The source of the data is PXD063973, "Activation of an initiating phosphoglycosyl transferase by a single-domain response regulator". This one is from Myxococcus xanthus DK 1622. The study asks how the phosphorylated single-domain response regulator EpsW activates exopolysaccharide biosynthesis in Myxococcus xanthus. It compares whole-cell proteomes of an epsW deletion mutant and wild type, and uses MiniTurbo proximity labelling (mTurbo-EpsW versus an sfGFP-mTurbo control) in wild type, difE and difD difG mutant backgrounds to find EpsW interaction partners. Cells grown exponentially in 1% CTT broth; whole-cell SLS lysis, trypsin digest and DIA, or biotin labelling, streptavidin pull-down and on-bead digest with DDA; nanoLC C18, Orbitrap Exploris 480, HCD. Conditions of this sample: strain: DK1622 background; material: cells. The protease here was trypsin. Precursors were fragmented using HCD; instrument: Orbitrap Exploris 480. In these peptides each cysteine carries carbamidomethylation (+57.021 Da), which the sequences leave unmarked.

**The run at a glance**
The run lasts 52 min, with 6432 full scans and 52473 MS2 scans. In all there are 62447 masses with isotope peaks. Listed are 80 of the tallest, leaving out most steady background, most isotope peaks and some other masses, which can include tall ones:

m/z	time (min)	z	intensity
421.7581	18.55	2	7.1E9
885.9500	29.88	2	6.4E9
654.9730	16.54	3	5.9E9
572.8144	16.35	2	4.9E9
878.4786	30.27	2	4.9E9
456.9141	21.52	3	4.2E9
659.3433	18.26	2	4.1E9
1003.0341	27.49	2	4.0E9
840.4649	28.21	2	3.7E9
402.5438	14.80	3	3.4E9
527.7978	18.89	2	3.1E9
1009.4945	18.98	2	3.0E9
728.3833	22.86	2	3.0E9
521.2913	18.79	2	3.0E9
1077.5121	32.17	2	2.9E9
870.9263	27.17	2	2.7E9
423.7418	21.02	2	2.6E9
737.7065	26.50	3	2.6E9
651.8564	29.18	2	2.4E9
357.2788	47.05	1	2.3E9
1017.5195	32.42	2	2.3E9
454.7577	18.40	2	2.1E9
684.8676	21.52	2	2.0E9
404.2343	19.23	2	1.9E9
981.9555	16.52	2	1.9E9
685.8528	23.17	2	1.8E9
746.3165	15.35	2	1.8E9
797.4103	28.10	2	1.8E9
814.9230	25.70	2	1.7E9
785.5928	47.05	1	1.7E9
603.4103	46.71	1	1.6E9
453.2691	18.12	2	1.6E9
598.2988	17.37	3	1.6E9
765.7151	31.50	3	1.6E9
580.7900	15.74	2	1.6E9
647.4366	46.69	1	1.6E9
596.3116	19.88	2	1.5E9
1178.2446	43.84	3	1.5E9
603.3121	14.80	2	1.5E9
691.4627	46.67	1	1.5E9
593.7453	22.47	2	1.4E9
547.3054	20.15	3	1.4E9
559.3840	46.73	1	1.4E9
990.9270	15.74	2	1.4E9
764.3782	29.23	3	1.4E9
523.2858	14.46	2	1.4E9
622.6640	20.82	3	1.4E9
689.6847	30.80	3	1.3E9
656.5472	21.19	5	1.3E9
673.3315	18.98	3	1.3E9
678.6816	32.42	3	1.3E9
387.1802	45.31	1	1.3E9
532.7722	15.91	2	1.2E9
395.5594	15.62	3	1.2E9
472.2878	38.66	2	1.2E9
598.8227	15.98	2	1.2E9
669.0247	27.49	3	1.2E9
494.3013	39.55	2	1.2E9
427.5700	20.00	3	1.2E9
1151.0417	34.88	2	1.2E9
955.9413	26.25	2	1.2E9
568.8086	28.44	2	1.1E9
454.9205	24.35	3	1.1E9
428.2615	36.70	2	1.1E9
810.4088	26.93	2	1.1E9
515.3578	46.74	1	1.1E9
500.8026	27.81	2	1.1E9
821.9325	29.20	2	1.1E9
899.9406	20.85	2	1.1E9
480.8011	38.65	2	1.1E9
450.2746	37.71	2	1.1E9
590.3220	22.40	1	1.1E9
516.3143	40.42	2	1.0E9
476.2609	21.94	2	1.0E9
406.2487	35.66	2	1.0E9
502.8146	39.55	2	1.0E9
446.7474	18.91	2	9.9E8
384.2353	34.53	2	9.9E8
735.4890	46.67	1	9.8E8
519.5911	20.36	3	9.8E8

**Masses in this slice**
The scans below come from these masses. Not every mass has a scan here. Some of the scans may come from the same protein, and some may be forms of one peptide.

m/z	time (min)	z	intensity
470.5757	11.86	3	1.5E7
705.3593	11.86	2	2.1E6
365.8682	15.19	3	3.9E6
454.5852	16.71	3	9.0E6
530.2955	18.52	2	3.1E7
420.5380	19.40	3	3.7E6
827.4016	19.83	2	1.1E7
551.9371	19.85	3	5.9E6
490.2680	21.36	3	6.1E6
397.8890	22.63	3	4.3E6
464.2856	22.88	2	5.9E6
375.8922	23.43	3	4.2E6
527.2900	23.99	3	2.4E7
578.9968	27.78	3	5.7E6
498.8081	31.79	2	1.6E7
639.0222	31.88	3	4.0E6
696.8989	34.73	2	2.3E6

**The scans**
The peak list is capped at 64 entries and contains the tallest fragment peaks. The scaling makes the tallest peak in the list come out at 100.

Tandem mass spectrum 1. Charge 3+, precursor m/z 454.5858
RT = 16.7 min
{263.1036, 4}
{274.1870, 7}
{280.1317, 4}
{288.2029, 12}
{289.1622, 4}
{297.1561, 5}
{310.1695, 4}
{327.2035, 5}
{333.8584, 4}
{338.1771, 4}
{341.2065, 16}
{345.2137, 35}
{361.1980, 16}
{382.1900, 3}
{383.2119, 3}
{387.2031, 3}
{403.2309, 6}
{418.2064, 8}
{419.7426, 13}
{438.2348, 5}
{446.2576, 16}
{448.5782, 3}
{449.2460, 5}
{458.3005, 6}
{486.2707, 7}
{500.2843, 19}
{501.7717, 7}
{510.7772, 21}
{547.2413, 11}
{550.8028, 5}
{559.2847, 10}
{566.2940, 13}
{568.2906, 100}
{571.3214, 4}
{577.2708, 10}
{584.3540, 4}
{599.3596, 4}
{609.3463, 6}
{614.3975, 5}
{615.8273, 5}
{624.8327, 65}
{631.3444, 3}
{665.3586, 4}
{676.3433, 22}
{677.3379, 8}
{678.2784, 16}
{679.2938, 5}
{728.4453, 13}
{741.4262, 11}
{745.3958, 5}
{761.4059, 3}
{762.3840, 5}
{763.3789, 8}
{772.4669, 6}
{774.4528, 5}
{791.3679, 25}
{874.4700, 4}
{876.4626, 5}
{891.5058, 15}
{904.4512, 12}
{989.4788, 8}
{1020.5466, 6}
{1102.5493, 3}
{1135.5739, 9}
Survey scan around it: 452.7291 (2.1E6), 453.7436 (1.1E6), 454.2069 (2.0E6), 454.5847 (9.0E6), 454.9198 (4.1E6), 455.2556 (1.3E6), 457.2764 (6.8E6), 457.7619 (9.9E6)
What each peak is: y3-H2O = 327.2035, y3 = 345.2137, y7 2+ = 446.2576, prec-H2O 3+ = 448.5782, y4 = 458.3005, y8-H2O 2+ = 501.7717, y8 2+ = 510.7772, y9-H2O 2+ = 559.2847, y9 2+ = 568.2906, y5 = 614.3975, y10-H2O 2+ = 615.8273, y10 2+ = 624.8327, y6 = 728.4453, y7-NH3 = 874.4700, a7 = 876.4626, y7 = 891.5058, b7 = 904.4512, y8 = 1020.5466, y9 = 1135.5739
Proposed peptide: IIDEYNRIPTK
Probability: 99%
From: ATPase, AAA family (MXAN_0309, Q1DFI4)

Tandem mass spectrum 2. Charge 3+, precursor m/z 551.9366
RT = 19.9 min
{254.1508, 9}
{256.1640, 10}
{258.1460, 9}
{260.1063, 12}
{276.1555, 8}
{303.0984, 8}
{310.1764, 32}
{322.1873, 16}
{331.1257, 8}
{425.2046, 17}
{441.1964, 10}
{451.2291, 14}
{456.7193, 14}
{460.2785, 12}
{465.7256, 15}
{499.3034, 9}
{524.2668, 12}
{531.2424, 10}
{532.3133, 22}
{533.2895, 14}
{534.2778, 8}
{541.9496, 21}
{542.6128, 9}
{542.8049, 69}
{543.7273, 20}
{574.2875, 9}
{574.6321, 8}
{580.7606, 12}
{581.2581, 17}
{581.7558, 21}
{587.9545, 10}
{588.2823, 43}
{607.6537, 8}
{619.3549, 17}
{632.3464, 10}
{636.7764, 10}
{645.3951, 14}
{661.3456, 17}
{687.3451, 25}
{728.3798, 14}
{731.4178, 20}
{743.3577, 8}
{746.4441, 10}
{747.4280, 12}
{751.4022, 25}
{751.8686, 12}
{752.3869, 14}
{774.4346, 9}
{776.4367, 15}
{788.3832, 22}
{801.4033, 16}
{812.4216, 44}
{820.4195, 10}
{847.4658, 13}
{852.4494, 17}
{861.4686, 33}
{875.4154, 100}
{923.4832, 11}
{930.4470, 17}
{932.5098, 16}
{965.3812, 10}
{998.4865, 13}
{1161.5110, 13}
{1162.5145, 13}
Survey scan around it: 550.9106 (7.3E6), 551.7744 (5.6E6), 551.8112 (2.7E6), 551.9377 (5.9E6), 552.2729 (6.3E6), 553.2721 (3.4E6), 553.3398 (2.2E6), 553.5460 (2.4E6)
What each peak is: y2-H2O = 258.1460, y2 = 276.1555, y4 = 460.2785, b5 = 531.2424, y6 = 751.4022, y7 = 852.4494, y8 = 923.4832
Proposed peptide: VTSQDAEATYQALEK
Probability: 90%
From: Chaperone protein ClpB (clpB, Q1D277)

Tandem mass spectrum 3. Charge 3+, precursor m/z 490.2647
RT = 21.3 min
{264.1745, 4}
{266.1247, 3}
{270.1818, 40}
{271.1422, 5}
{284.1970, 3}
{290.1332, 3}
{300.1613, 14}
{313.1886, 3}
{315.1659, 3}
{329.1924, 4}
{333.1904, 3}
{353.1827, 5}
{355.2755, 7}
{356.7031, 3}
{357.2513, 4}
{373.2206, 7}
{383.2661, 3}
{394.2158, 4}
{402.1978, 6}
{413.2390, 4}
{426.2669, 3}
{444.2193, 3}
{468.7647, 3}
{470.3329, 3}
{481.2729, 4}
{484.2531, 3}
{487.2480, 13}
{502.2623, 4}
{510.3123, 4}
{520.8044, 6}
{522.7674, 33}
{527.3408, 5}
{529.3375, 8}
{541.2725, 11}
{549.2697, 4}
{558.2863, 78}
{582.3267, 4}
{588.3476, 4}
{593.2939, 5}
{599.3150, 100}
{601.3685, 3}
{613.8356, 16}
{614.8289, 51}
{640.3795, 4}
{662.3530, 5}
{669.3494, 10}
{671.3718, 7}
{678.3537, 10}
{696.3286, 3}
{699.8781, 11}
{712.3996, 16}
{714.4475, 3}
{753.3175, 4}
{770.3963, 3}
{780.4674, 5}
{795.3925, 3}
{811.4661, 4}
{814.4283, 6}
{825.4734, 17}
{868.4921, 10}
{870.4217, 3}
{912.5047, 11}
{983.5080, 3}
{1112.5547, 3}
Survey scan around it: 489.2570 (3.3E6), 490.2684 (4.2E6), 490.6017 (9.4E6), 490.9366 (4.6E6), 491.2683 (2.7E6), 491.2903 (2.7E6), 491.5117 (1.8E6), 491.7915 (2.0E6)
What each peak is: y3 = 357.2513, y7 2+ = 413.2390, y4 = 470.3329, y9 2+ = 520.8044, y11 2+ = 613.8356, y12-H2O 2+ = 669.3494, y12 2+ = 678.3537, y7 = 825.4734, b8 = 870.4217, y8 = 912.5047, b10 = 1112.5547
Proposed peptide: LEADKSPEELLPK
Probability: 90%
From: ATPase, AAA family (MXAN_0309, Q1DFI4)

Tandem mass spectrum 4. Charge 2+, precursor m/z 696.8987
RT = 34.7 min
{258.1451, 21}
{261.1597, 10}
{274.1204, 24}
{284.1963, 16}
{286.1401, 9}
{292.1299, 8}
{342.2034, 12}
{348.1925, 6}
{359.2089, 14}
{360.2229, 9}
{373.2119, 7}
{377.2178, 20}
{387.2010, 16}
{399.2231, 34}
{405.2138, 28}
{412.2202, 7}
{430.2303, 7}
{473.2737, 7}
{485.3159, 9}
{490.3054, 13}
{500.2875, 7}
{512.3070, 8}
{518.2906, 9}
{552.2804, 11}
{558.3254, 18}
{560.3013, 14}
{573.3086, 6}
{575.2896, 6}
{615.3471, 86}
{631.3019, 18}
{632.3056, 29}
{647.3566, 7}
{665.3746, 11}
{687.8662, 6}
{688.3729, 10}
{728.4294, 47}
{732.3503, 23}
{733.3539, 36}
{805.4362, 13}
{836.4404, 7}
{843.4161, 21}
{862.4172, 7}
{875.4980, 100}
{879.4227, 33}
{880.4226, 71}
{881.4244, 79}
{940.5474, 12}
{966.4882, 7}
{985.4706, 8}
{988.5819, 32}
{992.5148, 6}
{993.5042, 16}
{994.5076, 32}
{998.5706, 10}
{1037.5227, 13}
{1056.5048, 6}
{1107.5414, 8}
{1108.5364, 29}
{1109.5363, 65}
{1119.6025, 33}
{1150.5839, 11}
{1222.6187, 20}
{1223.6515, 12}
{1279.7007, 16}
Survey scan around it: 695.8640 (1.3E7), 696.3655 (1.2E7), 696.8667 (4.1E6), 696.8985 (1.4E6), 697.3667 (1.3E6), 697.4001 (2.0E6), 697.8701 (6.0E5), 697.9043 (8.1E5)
What each peak is: b3 = 258.1451, int(GSF-H2O) = 274.1204, int(GSF) = 292.1299, int(SFI) = 348.1925, y4 = 360.2229, a4 = 377.2178, b4-H2O = 387.2010, b4 = 405.2138, int(PTGVG) = 412.2202, a5 = 490.3054, b5-H2O = 500.2875, b5 = 518.2906, y6 = 558.3254, y7 = 615.3471, b6-H2O = 647.3566, b6 = 665.3746, y8 = 728.4294, y9 = 875.4980, y10 = 988.5819, y13 = 1279.7007
Proposed peptide: IGSFIFLGPTGVGK
Probability: 85%
Also possible: IGSFLFLGPTGVGK 10%
I/L variants: identical fragment masses.
From: Chaperone protein ClpB (clpB, Q1D277)

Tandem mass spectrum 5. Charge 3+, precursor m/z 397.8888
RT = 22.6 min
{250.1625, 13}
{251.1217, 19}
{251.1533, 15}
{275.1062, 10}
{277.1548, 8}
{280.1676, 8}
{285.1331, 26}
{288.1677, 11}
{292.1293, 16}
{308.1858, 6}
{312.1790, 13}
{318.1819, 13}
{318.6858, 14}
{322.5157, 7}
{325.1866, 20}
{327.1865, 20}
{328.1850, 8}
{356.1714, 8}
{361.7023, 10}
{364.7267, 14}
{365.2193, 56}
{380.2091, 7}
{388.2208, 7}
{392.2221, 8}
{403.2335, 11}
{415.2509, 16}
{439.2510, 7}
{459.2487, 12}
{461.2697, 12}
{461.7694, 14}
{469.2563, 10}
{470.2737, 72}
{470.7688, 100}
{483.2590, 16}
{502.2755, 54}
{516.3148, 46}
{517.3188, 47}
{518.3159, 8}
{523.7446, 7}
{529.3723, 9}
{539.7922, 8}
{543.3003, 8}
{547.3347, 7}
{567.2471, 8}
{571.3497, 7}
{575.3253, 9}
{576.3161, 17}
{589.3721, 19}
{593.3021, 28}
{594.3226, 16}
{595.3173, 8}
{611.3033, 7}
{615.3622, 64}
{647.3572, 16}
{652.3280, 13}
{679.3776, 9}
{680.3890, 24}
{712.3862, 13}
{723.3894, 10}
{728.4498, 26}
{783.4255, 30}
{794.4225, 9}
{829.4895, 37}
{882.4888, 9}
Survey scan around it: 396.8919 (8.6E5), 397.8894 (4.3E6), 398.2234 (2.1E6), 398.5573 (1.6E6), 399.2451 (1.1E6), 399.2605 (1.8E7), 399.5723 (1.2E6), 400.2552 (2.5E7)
What each peak is: y5 2+ = 308.1858, int(HFA) = 356.1714, y6 2+ = 364.7267, y3 = 365.2193, y7 2+ = 415.2509, int(LHFA) = 469.2563, y8-H2O 2+ = 470.2737, y8-NH3 2+ = 470.7688, y4 = 502.2755, y5 = 615.3622, y6 = 728.4498, y7 = 829.4895
Proposed peptide: AYQTILHFAK
Probability: 99%
From: ATPase, AAA family (MXAN_0309, Q1DFI4)

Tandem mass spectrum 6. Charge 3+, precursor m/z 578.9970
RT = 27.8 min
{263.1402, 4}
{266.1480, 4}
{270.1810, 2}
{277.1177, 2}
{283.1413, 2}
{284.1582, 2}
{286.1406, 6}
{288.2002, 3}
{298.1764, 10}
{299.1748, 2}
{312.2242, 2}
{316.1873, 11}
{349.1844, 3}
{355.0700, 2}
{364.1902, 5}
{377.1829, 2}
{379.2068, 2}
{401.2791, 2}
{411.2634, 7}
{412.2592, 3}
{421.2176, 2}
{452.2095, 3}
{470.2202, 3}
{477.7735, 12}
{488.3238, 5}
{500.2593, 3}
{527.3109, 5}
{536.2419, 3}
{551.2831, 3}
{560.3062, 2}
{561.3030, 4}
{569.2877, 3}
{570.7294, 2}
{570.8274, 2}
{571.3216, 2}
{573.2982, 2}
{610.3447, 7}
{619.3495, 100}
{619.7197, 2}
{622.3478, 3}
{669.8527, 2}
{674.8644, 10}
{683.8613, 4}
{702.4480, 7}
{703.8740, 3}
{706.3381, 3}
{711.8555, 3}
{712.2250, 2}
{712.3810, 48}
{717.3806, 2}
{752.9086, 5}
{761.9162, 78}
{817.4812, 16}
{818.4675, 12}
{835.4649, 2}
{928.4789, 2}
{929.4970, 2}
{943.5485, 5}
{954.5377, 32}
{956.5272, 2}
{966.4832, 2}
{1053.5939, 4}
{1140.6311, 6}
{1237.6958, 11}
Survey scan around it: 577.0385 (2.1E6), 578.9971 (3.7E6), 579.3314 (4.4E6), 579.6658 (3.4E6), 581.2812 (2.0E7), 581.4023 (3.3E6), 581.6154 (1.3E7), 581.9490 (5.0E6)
What each peak is: int(PSV-H2O) = 266.1480, int(LVG) = 270.1810, int(PSV) = 284.1582, int(VGE) = 286.1406, y2 = 288.2002, b3 = 312.2242, y3 = 401.2791, int(PSVH) = 421.2176, y8 2+ = 477.7735, y4 = 488.3238, y9 2+ = 527.3109, y10 2+ = 570.8274, y11-H2O 2+ = 610.3447, y11 2+ = 619.3495, y12-H2O 2+ = 674.8644, y12 2+ = 683.8613, y6 = 702.4480, y13-NH3 2+ = 703.8740, y13 2+ = 712.3810, y14-H2O 2+ = 752.9086, y14 2+ = 761.9162, y7 = 817.4812, y15 2+ = 818.4675, y8 = 954.5377, y9 = 1053.5939, y10 = 1140.6311, y11 = 1237.6958
Proposed peptide: VLVGEPSVHDTISILR
Probability: 99%
From: Chaperone protein ClpB (clpB, Q1D277)

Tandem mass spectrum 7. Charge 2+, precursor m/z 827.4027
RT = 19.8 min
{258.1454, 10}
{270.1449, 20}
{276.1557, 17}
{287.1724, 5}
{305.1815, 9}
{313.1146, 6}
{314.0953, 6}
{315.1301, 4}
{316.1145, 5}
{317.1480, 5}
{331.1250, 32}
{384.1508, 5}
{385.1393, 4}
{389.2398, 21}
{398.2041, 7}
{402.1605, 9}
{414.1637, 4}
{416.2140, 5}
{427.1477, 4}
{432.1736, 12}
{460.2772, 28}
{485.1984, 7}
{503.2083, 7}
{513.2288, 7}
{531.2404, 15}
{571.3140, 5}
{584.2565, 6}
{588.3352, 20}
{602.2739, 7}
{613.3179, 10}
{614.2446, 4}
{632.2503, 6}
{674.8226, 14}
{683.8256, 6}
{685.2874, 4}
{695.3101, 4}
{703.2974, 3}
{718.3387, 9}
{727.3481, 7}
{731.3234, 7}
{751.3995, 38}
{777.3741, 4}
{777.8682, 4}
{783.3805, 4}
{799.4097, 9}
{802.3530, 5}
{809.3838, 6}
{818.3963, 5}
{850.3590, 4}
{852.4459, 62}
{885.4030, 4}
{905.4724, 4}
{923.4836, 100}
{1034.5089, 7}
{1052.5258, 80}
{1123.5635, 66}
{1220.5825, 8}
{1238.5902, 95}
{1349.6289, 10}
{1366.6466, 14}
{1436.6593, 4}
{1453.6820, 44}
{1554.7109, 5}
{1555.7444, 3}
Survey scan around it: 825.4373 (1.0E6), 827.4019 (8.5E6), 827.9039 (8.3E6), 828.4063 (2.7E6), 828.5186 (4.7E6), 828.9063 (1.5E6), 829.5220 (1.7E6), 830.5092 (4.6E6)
Same neutral mass as scan 2, in a different charge state and at about the same time. Recurring here: scan 2's b5, y2, y4, y6, y7 and y8.
What each peak is: y2-H2O = 258.1454, b3-H2O = 270.1449, y2 = 276.1557, int(SQD-H2O) = 313.1146, int(QDA) = 315.1301, int(DAE) = 316.1145, int(TSQ) = 317.1480, int(SQD) = 331.1250, y3 = 389.2398, b4-H2O = 398.2041, int(SQDA) = 402.1605, b4 = 416.2140, int(TSQD) = 432.1736, y4 = 460.2772, b5-H2O = 513.2288, b5 = 531.2404, y5-NH3 = 571.3140, y5 = 588.3352, b6 = 602.2739, y12-H2O 2+ = 674.8226, y12 2+ = 683.8256, y13-H2O 2+ = 718.3387, y13 2+ = 727.3481, b7 = 731.3234, y6 = 751.3995, y14 2+ = 777.8682, b8 = 802.3530, prec-H2O 2+ = 818.3963, y7 = 852.4459, b9-H2O = 885.4030, y8-H2O = 905.4724, y8 = 923.4836, y9-H2O = 1034.5089, y9 = 1052.5258, y10 = 1123.5635, y11-H2O = 1220.5825, y11 = 1238.5902, y12-NH3 = 1349.6289, y12 = 1366.6466, y13-NH3 = 1436.6593, y13 = 1453.6820
Proposed peptide: VTSQDAEATYQALEK
Probability: 99%
From: Chaperone protein ClpB (clpB, Q1D277)

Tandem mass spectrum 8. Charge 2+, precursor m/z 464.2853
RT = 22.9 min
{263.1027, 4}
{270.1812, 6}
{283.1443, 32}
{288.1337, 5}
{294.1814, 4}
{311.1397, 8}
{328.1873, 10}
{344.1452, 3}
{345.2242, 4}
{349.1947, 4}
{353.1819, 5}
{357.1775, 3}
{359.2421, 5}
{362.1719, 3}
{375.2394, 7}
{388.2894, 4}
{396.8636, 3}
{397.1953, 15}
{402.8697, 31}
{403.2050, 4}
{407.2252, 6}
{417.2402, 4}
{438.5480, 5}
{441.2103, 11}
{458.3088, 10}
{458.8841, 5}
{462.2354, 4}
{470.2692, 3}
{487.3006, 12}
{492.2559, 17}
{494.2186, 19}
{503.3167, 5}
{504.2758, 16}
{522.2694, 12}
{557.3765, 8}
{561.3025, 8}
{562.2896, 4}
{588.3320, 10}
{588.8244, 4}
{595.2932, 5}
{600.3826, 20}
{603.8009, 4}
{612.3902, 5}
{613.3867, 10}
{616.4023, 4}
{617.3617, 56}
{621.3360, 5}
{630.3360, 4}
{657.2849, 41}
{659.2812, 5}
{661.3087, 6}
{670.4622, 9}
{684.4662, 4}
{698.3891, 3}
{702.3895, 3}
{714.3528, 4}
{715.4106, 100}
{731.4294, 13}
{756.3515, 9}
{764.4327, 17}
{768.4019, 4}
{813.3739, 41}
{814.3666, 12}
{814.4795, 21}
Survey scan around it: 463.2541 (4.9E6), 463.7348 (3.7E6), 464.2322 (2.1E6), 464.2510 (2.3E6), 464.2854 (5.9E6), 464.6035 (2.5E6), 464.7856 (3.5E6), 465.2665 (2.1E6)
What each peak is: b3 = 328.1873, int(DLQ) = 357.1775, y3 = 359.2421, y4-NH3 = 470.2692, y4 = 487.3006, y5 = 600.3826, y6-NH3 = 698.3891, y6 = 715.4106, y7 = 814.4795
Proposed peptide: IVDLQLAR
Probability: 98%
From: Chaperone protein ClpB (clpB, Q1D277)
Likely interfering peptide: AKFDVVDLDLKK [z=3] - y3 = 388.2894, b4 = 462.2354, y4 = 503.3167, b5 = 561.3025, y5 = 616.4023, y6 = 731.4294

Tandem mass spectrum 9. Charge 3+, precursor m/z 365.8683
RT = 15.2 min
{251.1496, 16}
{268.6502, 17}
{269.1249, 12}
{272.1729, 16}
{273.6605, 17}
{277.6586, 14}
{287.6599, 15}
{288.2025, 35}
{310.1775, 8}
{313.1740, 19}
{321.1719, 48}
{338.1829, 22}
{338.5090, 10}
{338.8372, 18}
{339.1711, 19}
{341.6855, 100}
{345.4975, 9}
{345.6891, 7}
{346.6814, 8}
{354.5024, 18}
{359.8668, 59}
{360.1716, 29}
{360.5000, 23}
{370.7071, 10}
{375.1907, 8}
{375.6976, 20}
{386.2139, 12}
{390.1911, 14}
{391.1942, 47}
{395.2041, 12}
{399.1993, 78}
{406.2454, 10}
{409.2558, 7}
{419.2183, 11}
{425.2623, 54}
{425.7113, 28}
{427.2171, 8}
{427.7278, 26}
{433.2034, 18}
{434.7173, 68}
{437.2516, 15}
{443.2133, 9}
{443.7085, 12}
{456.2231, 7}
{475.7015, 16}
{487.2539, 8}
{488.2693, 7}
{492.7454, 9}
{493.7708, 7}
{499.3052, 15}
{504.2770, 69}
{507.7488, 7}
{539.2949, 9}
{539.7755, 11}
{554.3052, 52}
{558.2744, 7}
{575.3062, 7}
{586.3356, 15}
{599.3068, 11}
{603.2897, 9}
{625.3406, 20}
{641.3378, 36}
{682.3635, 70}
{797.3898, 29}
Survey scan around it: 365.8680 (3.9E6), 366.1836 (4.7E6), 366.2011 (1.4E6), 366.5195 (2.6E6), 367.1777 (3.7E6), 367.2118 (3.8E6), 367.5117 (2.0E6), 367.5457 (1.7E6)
What each peak is: b5-H2O 2+ = 287.6599, y5 2+ = 321.1719, b3-H2O = 338.1829, prec-H2O 3+ = 359.8668, y6 2+ = 370.7071, y3 = 391.1942, y7-NH3 2+ = 419.2183, y7 2+ = 427.7278, b4-H2O = 437.2516, y4-NH3 = 487.2539, y4 = 504.2770, y5 = 641.3378
Proposed peptide: QLNVHLSER
Probability: 99%
From: ATPase, AAA family (MXAN_0309, Q1DFI4)
Likely interfering peptide: DLADGAEHLR [z=3] - y2 = 288.2025, y3 = 425.2623, y4 = 554.3052, y5 = 625.3406, y6 = 682.3635, y7 = 797.3898

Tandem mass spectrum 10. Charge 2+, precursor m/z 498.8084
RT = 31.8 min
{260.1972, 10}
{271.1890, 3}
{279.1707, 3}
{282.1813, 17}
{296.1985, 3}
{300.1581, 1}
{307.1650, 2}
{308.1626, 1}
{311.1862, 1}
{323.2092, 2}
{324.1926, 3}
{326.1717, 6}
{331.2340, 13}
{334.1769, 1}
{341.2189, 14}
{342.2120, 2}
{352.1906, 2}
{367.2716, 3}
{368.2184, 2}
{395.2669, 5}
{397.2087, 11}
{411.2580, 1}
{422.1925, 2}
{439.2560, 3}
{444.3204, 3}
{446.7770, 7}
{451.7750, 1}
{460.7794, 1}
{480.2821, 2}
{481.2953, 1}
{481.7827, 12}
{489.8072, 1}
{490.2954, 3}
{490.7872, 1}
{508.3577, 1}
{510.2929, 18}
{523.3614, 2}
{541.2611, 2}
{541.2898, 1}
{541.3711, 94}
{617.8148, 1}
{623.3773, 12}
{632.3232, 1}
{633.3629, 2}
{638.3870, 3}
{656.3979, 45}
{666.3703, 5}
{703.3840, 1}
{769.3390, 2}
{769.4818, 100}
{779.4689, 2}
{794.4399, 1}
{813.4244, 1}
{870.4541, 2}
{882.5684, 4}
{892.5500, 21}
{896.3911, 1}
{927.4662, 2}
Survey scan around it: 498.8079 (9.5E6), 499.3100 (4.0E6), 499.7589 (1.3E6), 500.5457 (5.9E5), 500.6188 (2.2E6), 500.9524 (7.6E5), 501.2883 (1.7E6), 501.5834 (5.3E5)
What each peak is: y2 = 260.1972, y5 2+ = 271.1890, int(PLA) = 282.1813, b3-H2O = 323.2092, b3-NH3 = 324.1926, int(LDP) = 326.1717, y3 = 331.2340, b3 = 341.2189, int(PLAL) = 395.2669, int(DPLA) = 397.2087, int(LLDP) = 439.2560, y4 = 444.3204, prec-H2O 2+ = 489.8072, prec-NH3 2+ = 490.2954, y5 = 541.3711, y6-H2O = 638.3870, y6 = 656.3979, y7 = 769.4818, y8 = 882.5684
Proposed peptide: NLLDPLALK
Probability: 99%
From: Chaperone protein ClpB (clpB, Q1D277)

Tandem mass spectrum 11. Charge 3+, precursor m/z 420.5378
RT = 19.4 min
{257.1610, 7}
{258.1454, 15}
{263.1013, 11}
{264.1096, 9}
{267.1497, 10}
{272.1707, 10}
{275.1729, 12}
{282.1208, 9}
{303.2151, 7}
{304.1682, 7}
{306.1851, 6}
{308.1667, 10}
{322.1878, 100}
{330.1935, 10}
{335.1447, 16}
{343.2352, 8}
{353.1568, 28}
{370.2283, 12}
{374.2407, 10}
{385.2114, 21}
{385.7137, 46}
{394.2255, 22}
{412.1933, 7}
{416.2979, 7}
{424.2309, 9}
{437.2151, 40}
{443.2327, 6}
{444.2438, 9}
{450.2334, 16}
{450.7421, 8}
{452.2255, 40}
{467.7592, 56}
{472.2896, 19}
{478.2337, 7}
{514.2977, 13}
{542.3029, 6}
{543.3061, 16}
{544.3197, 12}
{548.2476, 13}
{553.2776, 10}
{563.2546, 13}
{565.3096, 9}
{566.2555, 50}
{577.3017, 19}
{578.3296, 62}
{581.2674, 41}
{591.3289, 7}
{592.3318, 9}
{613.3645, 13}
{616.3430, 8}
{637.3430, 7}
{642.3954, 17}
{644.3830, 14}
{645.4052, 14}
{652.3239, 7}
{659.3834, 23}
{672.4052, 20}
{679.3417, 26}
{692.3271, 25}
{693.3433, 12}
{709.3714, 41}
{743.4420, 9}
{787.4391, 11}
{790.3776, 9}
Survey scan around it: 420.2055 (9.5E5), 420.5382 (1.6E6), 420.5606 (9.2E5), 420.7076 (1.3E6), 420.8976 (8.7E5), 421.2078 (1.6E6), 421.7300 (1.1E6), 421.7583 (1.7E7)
What each peak is: int(SAV) = 258.1454, b3-H2O = 264.1096, b3 = 282.1208, y2 = 322.1878, b4-H2O = 335.1447, b4 = 353.1568, a5 = 424.2309, y3 = 437.2151, b5 = 452.2255, y4-H2O = 548.2476, b6-H2O = 563.2546, y4 = 566.2555, b6 = 581.2674, y5 = 679.3417, y6-H2O = 790.3776
Proposed peptide: GHSAVELEDFR
Probability: 99%
From: ATPase, AAA family (MXAN_0309, Q1DFI4)

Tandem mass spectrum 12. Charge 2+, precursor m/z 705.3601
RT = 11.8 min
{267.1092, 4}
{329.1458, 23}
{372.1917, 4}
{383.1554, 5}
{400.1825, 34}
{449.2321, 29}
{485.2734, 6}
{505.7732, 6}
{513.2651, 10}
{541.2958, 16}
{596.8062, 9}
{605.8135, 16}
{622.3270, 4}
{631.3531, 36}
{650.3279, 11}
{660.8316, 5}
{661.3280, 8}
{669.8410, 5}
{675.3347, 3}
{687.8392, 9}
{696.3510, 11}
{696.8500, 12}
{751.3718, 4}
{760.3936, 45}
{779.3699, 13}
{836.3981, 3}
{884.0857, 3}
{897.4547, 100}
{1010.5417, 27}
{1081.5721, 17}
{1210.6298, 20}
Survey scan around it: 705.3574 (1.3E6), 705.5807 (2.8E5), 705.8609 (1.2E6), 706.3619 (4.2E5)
What each peak is: int(HE) = 267.1092, b3 = 329.1458, y7-NH3 2+ = 372.1917, b4-NH3 = 383.1554, b4 = 400.1825, y8 2+ = 449.2321, a5 = 485.2734, y9 2+ = 505.7732, b5 = 513.2651, y10 2+ = 541.2958, y11-H2O 2+ = 596.8062, y11 2+ = 605.8135, a6 = 622.3270, y6 = 631.3531, b6 = 650.3279, y12-H2O 2+ = 660.8316, y12-NH3 2+ = 661.3280, y12 2+ = 669.8410, prec-H2O 2+ = 696.3510, prec-NH3 2+ = 696.8500, a7 = 751.3718, y7 = 760.3936, b7 = 779.3699, b8 = 836.3981, y8 = 897.4547, y9 = 1010.5417, y10 = 1081.5721, y11 = 1210.6298
Proposed peptide: AQEAIHEGQSLAR
Probability: 99%
From: Chaperone protein ClpB (clpB, Q1D277)

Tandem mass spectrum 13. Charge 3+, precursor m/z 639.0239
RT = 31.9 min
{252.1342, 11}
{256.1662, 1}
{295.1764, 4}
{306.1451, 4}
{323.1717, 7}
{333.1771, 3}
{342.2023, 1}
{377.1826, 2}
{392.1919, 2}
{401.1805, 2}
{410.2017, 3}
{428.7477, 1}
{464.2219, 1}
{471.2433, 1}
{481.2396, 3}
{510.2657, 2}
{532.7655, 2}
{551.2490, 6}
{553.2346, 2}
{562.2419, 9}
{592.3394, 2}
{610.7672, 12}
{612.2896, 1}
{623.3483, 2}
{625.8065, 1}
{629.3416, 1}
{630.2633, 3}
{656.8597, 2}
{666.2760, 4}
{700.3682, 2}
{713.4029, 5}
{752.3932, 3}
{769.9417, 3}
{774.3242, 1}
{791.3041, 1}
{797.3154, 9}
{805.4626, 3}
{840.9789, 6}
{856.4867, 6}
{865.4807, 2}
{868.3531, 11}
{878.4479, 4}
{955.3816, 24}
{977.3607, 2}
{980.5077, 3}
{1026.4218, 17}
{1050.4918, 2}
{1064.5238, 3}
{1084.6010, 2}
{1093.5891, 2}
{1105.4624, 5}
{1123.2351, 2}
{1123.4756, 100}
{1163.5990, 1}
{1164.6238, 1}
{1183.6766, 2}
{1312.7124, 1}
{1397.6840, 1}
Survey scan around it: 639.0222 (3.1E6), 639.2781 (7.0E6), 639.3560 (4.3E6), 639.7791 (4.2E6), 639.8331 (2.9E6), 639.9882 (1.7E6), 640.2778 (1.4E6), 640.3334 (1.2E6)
What each peak is: b3 = 306.1451, b4 = 377.1826, y7 2+ = 428.7477, y10 2+ = 592.3394, y11 2+ = 656.8597, y12 2+ = 713.4029, y13 2+ = 769.9417, y14 2+ = 805.4626, y15 2+ = 840.9789, y7 = 856.4867, y9 = 1084.6010, y10 = 1183.6766, y11 = 1312.7124
Proposed peptide: AYAAILEVEVPKDVLER
Probability: 90%
From: ATPase, AAA family (MXAN_0309, Q1DFI4)

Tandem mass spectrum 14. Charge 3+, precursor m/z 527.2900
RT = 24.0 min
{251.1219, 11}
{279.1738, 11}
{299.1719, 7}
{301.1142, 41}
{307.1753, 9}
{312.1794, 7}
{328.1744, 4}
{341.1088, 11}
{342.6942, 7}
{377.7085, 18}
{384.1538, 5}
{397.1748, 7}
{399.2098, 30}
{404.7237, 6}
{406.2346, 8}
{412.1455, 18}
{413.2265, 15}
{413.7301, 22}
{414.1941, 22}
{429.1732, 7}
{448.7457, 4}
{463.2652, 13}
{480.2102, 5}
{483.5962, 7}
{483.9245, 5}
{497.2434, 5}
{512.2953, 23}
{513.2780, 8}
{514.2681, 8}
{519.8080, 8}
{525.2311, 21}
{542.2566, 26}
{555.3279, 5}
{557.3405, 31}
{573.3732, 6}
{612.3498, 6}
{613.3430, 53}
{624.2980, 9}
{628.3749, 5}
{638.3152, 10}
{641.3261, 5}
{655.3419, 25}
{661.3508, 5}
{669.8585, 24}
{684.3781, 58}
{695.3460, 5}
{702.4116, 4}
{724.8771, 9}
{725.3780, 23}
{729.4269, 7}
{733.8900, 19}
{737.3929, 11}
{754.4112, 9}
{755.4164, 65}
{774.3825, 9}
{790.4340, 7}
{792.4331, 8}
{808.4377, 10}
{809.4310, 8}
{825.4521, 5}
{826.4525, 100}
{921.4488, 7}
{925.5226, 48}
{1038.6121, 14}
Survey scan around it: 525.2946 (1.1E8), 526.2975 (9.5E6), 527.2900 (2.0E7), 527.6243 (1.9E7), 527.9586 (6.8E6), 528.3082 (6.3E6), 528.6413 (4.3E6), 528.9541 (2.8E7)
What each peak is: int(NAL) = 299.1719, int(DNA) = 301.1142, y5 2+ = 307.1753, y2 = 312.1794, y6 2+ = 342.6942, y3 = 399.2098, y8-H2O 2+ = 404.7237, y8 2+ = 413.7301, int(QDNA) = 429.1732, y9 2+ = 463.2652, y4 = 512.2953, y10 2+ = 519.8080, b5-NH3 = 525.2311, b5 = 542.2566, y11 2+ = 555.3279, y12 2+ = 612.3498, y5 = 613.3430, b6-NH3 = 638.3152, b6 = 655.3419, y13-NH3 2+ = 661.3508, y13 2+ = 669.8585, y6 = 684.3781, y14-H2O 2+ = 724.8771, y14-NH3 2+ = 725.3780, y14 2+ = 733.8900, b7-NH3 = 737.3929, b7 = 754.4112, y7 = 755.4164, prec 2+ = 790.4340, y8-H2O = 808.4377, y8-NH3 = 809.4310, b8 = 825.4521, y8 = 826.4525, y9 = 925.5226, y10 = 1038.6121
Proposed peptide: IQDNALVAAATLSHR
Probability: 99%
From: Chaperone protein ClpB (clpB, Q1D277)

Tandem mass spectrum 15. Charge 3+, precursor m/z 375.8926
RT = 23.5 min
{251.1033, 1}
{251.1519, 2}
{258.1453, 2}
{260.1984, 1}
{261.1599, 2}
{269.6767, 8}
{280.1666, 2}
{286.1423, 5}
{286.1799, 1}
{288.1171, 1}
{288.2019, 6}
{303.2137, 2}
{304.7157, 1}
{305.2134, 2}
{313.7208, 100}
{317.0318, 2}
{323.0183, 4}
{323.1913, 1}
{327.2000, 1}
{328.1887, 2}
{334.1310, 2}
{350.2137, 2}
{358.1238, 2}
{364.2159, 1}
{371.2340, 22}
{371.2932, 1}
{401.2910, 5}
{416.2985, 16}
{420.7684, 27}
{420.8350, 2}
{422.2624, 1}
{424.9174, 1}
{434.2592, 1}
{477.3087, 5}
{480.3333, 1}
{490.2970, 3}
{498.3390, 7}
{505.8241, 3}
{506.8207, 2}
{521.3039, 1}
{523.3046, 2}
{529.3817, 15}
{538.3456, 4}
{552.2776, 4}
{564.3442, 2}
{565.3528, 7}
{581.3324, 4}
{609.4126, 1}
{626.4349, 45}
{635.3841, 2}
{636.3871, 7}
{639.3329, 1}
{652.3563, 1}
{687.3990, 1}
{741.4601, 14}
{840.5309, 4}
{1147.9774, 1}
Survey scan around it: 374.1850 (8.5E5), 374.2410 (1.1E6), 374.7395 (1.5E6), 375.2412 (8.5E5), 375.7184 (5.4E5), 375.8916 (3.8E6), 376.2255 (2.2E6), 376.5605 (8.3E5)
What each peak is: a3 = 258.1453, b3 = 286.1423, y2 = 303.2137, y5 2+ = 313.7208, int(IVD) = 328.1887, y6 2+ = 371.2340, y3 = 416.2985, y7 2+ = 420.7684, y8 2+ = 477.3087, y9 2+ = 505.8241, y4 = 529.3817, y5-NH3 = 609.4126, y5 = 626.4349, y6 = 741.4601, y7 = 840.5309
Proposed peptide: DGIVDPLLRK
Probability: 99%
From: Chaperone protein ClpB (clpB, Q1D277)

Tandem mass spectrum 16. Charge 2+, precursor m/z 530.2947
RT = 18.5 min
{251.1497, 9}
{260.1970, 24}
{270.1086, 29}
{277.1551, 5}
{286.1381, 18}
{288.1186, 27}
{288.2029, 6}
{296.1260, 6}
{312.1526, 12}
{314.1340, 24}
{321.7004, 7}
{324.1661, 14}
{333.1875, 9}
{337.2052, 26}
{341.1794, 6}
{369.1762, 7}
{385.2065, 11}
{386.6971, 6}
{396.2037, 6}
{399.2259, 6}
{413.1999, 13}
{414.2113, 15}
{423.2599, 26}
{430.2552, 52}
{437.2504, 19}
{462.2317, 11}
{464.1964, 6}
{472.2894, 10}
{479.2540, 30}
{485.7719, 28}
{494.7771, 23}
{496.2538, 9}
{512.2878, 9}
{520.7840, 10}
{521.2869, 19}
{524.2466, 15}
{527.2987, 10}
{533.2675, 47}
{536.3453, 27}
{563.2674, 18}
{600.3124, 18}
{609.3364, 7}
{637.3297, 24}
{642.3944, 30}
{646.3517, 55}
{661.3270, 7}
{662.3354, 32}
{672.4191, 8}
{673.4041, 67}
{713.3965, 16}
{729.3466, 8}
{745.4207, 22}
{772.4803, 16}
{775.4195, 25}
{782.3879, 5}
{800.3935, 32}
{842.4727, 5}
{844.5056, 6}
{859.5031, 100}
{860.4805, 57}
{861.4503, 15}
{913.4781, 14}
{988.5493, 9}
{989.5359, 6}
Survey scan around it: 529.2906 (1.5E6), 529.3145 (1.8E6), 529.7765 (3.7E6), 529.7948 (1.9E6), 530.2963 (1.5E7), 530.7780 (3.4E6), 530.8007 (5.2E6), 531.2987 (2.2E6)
What each peak is: int(HL) = 251.1497, y2 = 260.1970, b3-H2O = 270.1086, int(LY) = 277.1551, b3 = 288.1186, int(SVH) = 324.1661, y5 2+ = 337.2052, b4-H2O = 369.1762, int(HLY) = 414.2113, y3 = 423.2599, y7 2+ = 430.2552, int(SVHL) = 437.2504, y8-H2O 2+ = 485.7719, y8 2+ = 494.7771, a5 = 496.2538, prec-H2O 2+ = 521.2869, b5 = 524.2466, int(HLYL) = 527.2987, y4 = 536.3453, a6 = 609.3364, b6 = 637.3297, y5 = 673.4041, b7-H2O = 782.3879, b7 = 800.3935, y7-NH3 = 842.4727, y7 = 859.5031, b8 = 913.4781, y8 = 988.5493
Proposed peptide: AESVHLYLK
Probability: 99%
From: Protein ImpD (MXAN_4809, Q1D303)

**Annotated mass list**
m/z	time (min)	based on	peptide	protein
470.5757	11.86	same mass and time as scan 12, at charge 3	AQEAIHEGQSLAR	clpB
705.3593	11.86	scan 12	AQEAIHEGQSLAR	clpB
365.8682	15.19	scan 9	QLNVHLSER	ATPase, AAA family (Q1DFI4)
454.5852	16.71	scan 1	IIDEYNRIPTK	ATPase, AAA family (Q1DFI4)
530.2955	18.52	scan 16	AESVHLYLK	Protein ImpD (Q1D303)
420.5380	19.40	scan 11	GHSAVELEDFR	ATPase, AAA family (Q1DFI4)
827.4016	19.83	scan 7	VTSQDAEATYQALEK	clpB
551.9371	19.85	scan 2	VTSQDAEATYQALEK	clpB
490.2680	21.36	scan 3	LEADKSPEELLPK	ATPase, AAA family (Q1DFI4)
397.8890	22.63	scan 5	AYQTILHFAK	ATPase, AAA family (Q1DFI4)
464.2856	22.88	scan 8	IVDLQLAR	clpB
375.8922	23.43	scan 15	DGIVDPLLRK	clpB
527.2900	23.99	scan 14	IQDNALVAAATLSHR	clpB
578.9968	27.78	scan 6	VLVGEPSVHDTISILR	clpB
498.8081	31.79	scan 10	NLLDPLALK	clpB
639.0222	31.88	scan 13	AYAAILEVEVPKDVLER	ATPase, AAA family (Q1DFI4)
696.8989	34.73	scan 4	IGSFIFLGPTGVGK	clpB

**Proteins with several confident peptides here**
- Scans 1, 3, 5, 9, 11 and 13: 6 peptides of ATPase, AAA family (MXAN_0309, Q1DFI4). These scans cover residues 20-28, 173-183, 255-267, 279-295, 356-365 and 372-382 of its 511 residues.
- Scans 2, 4, 6, 7, 8, 10, 12, 14 and 15: 8 peptides of Chaperone protein ClpB (clpB, Q1D277). These scans cover residues 10-22, 43-52, 148-162, 335-350, 364-378, 600-613, 778-785 and 828-836 of its 874 residues.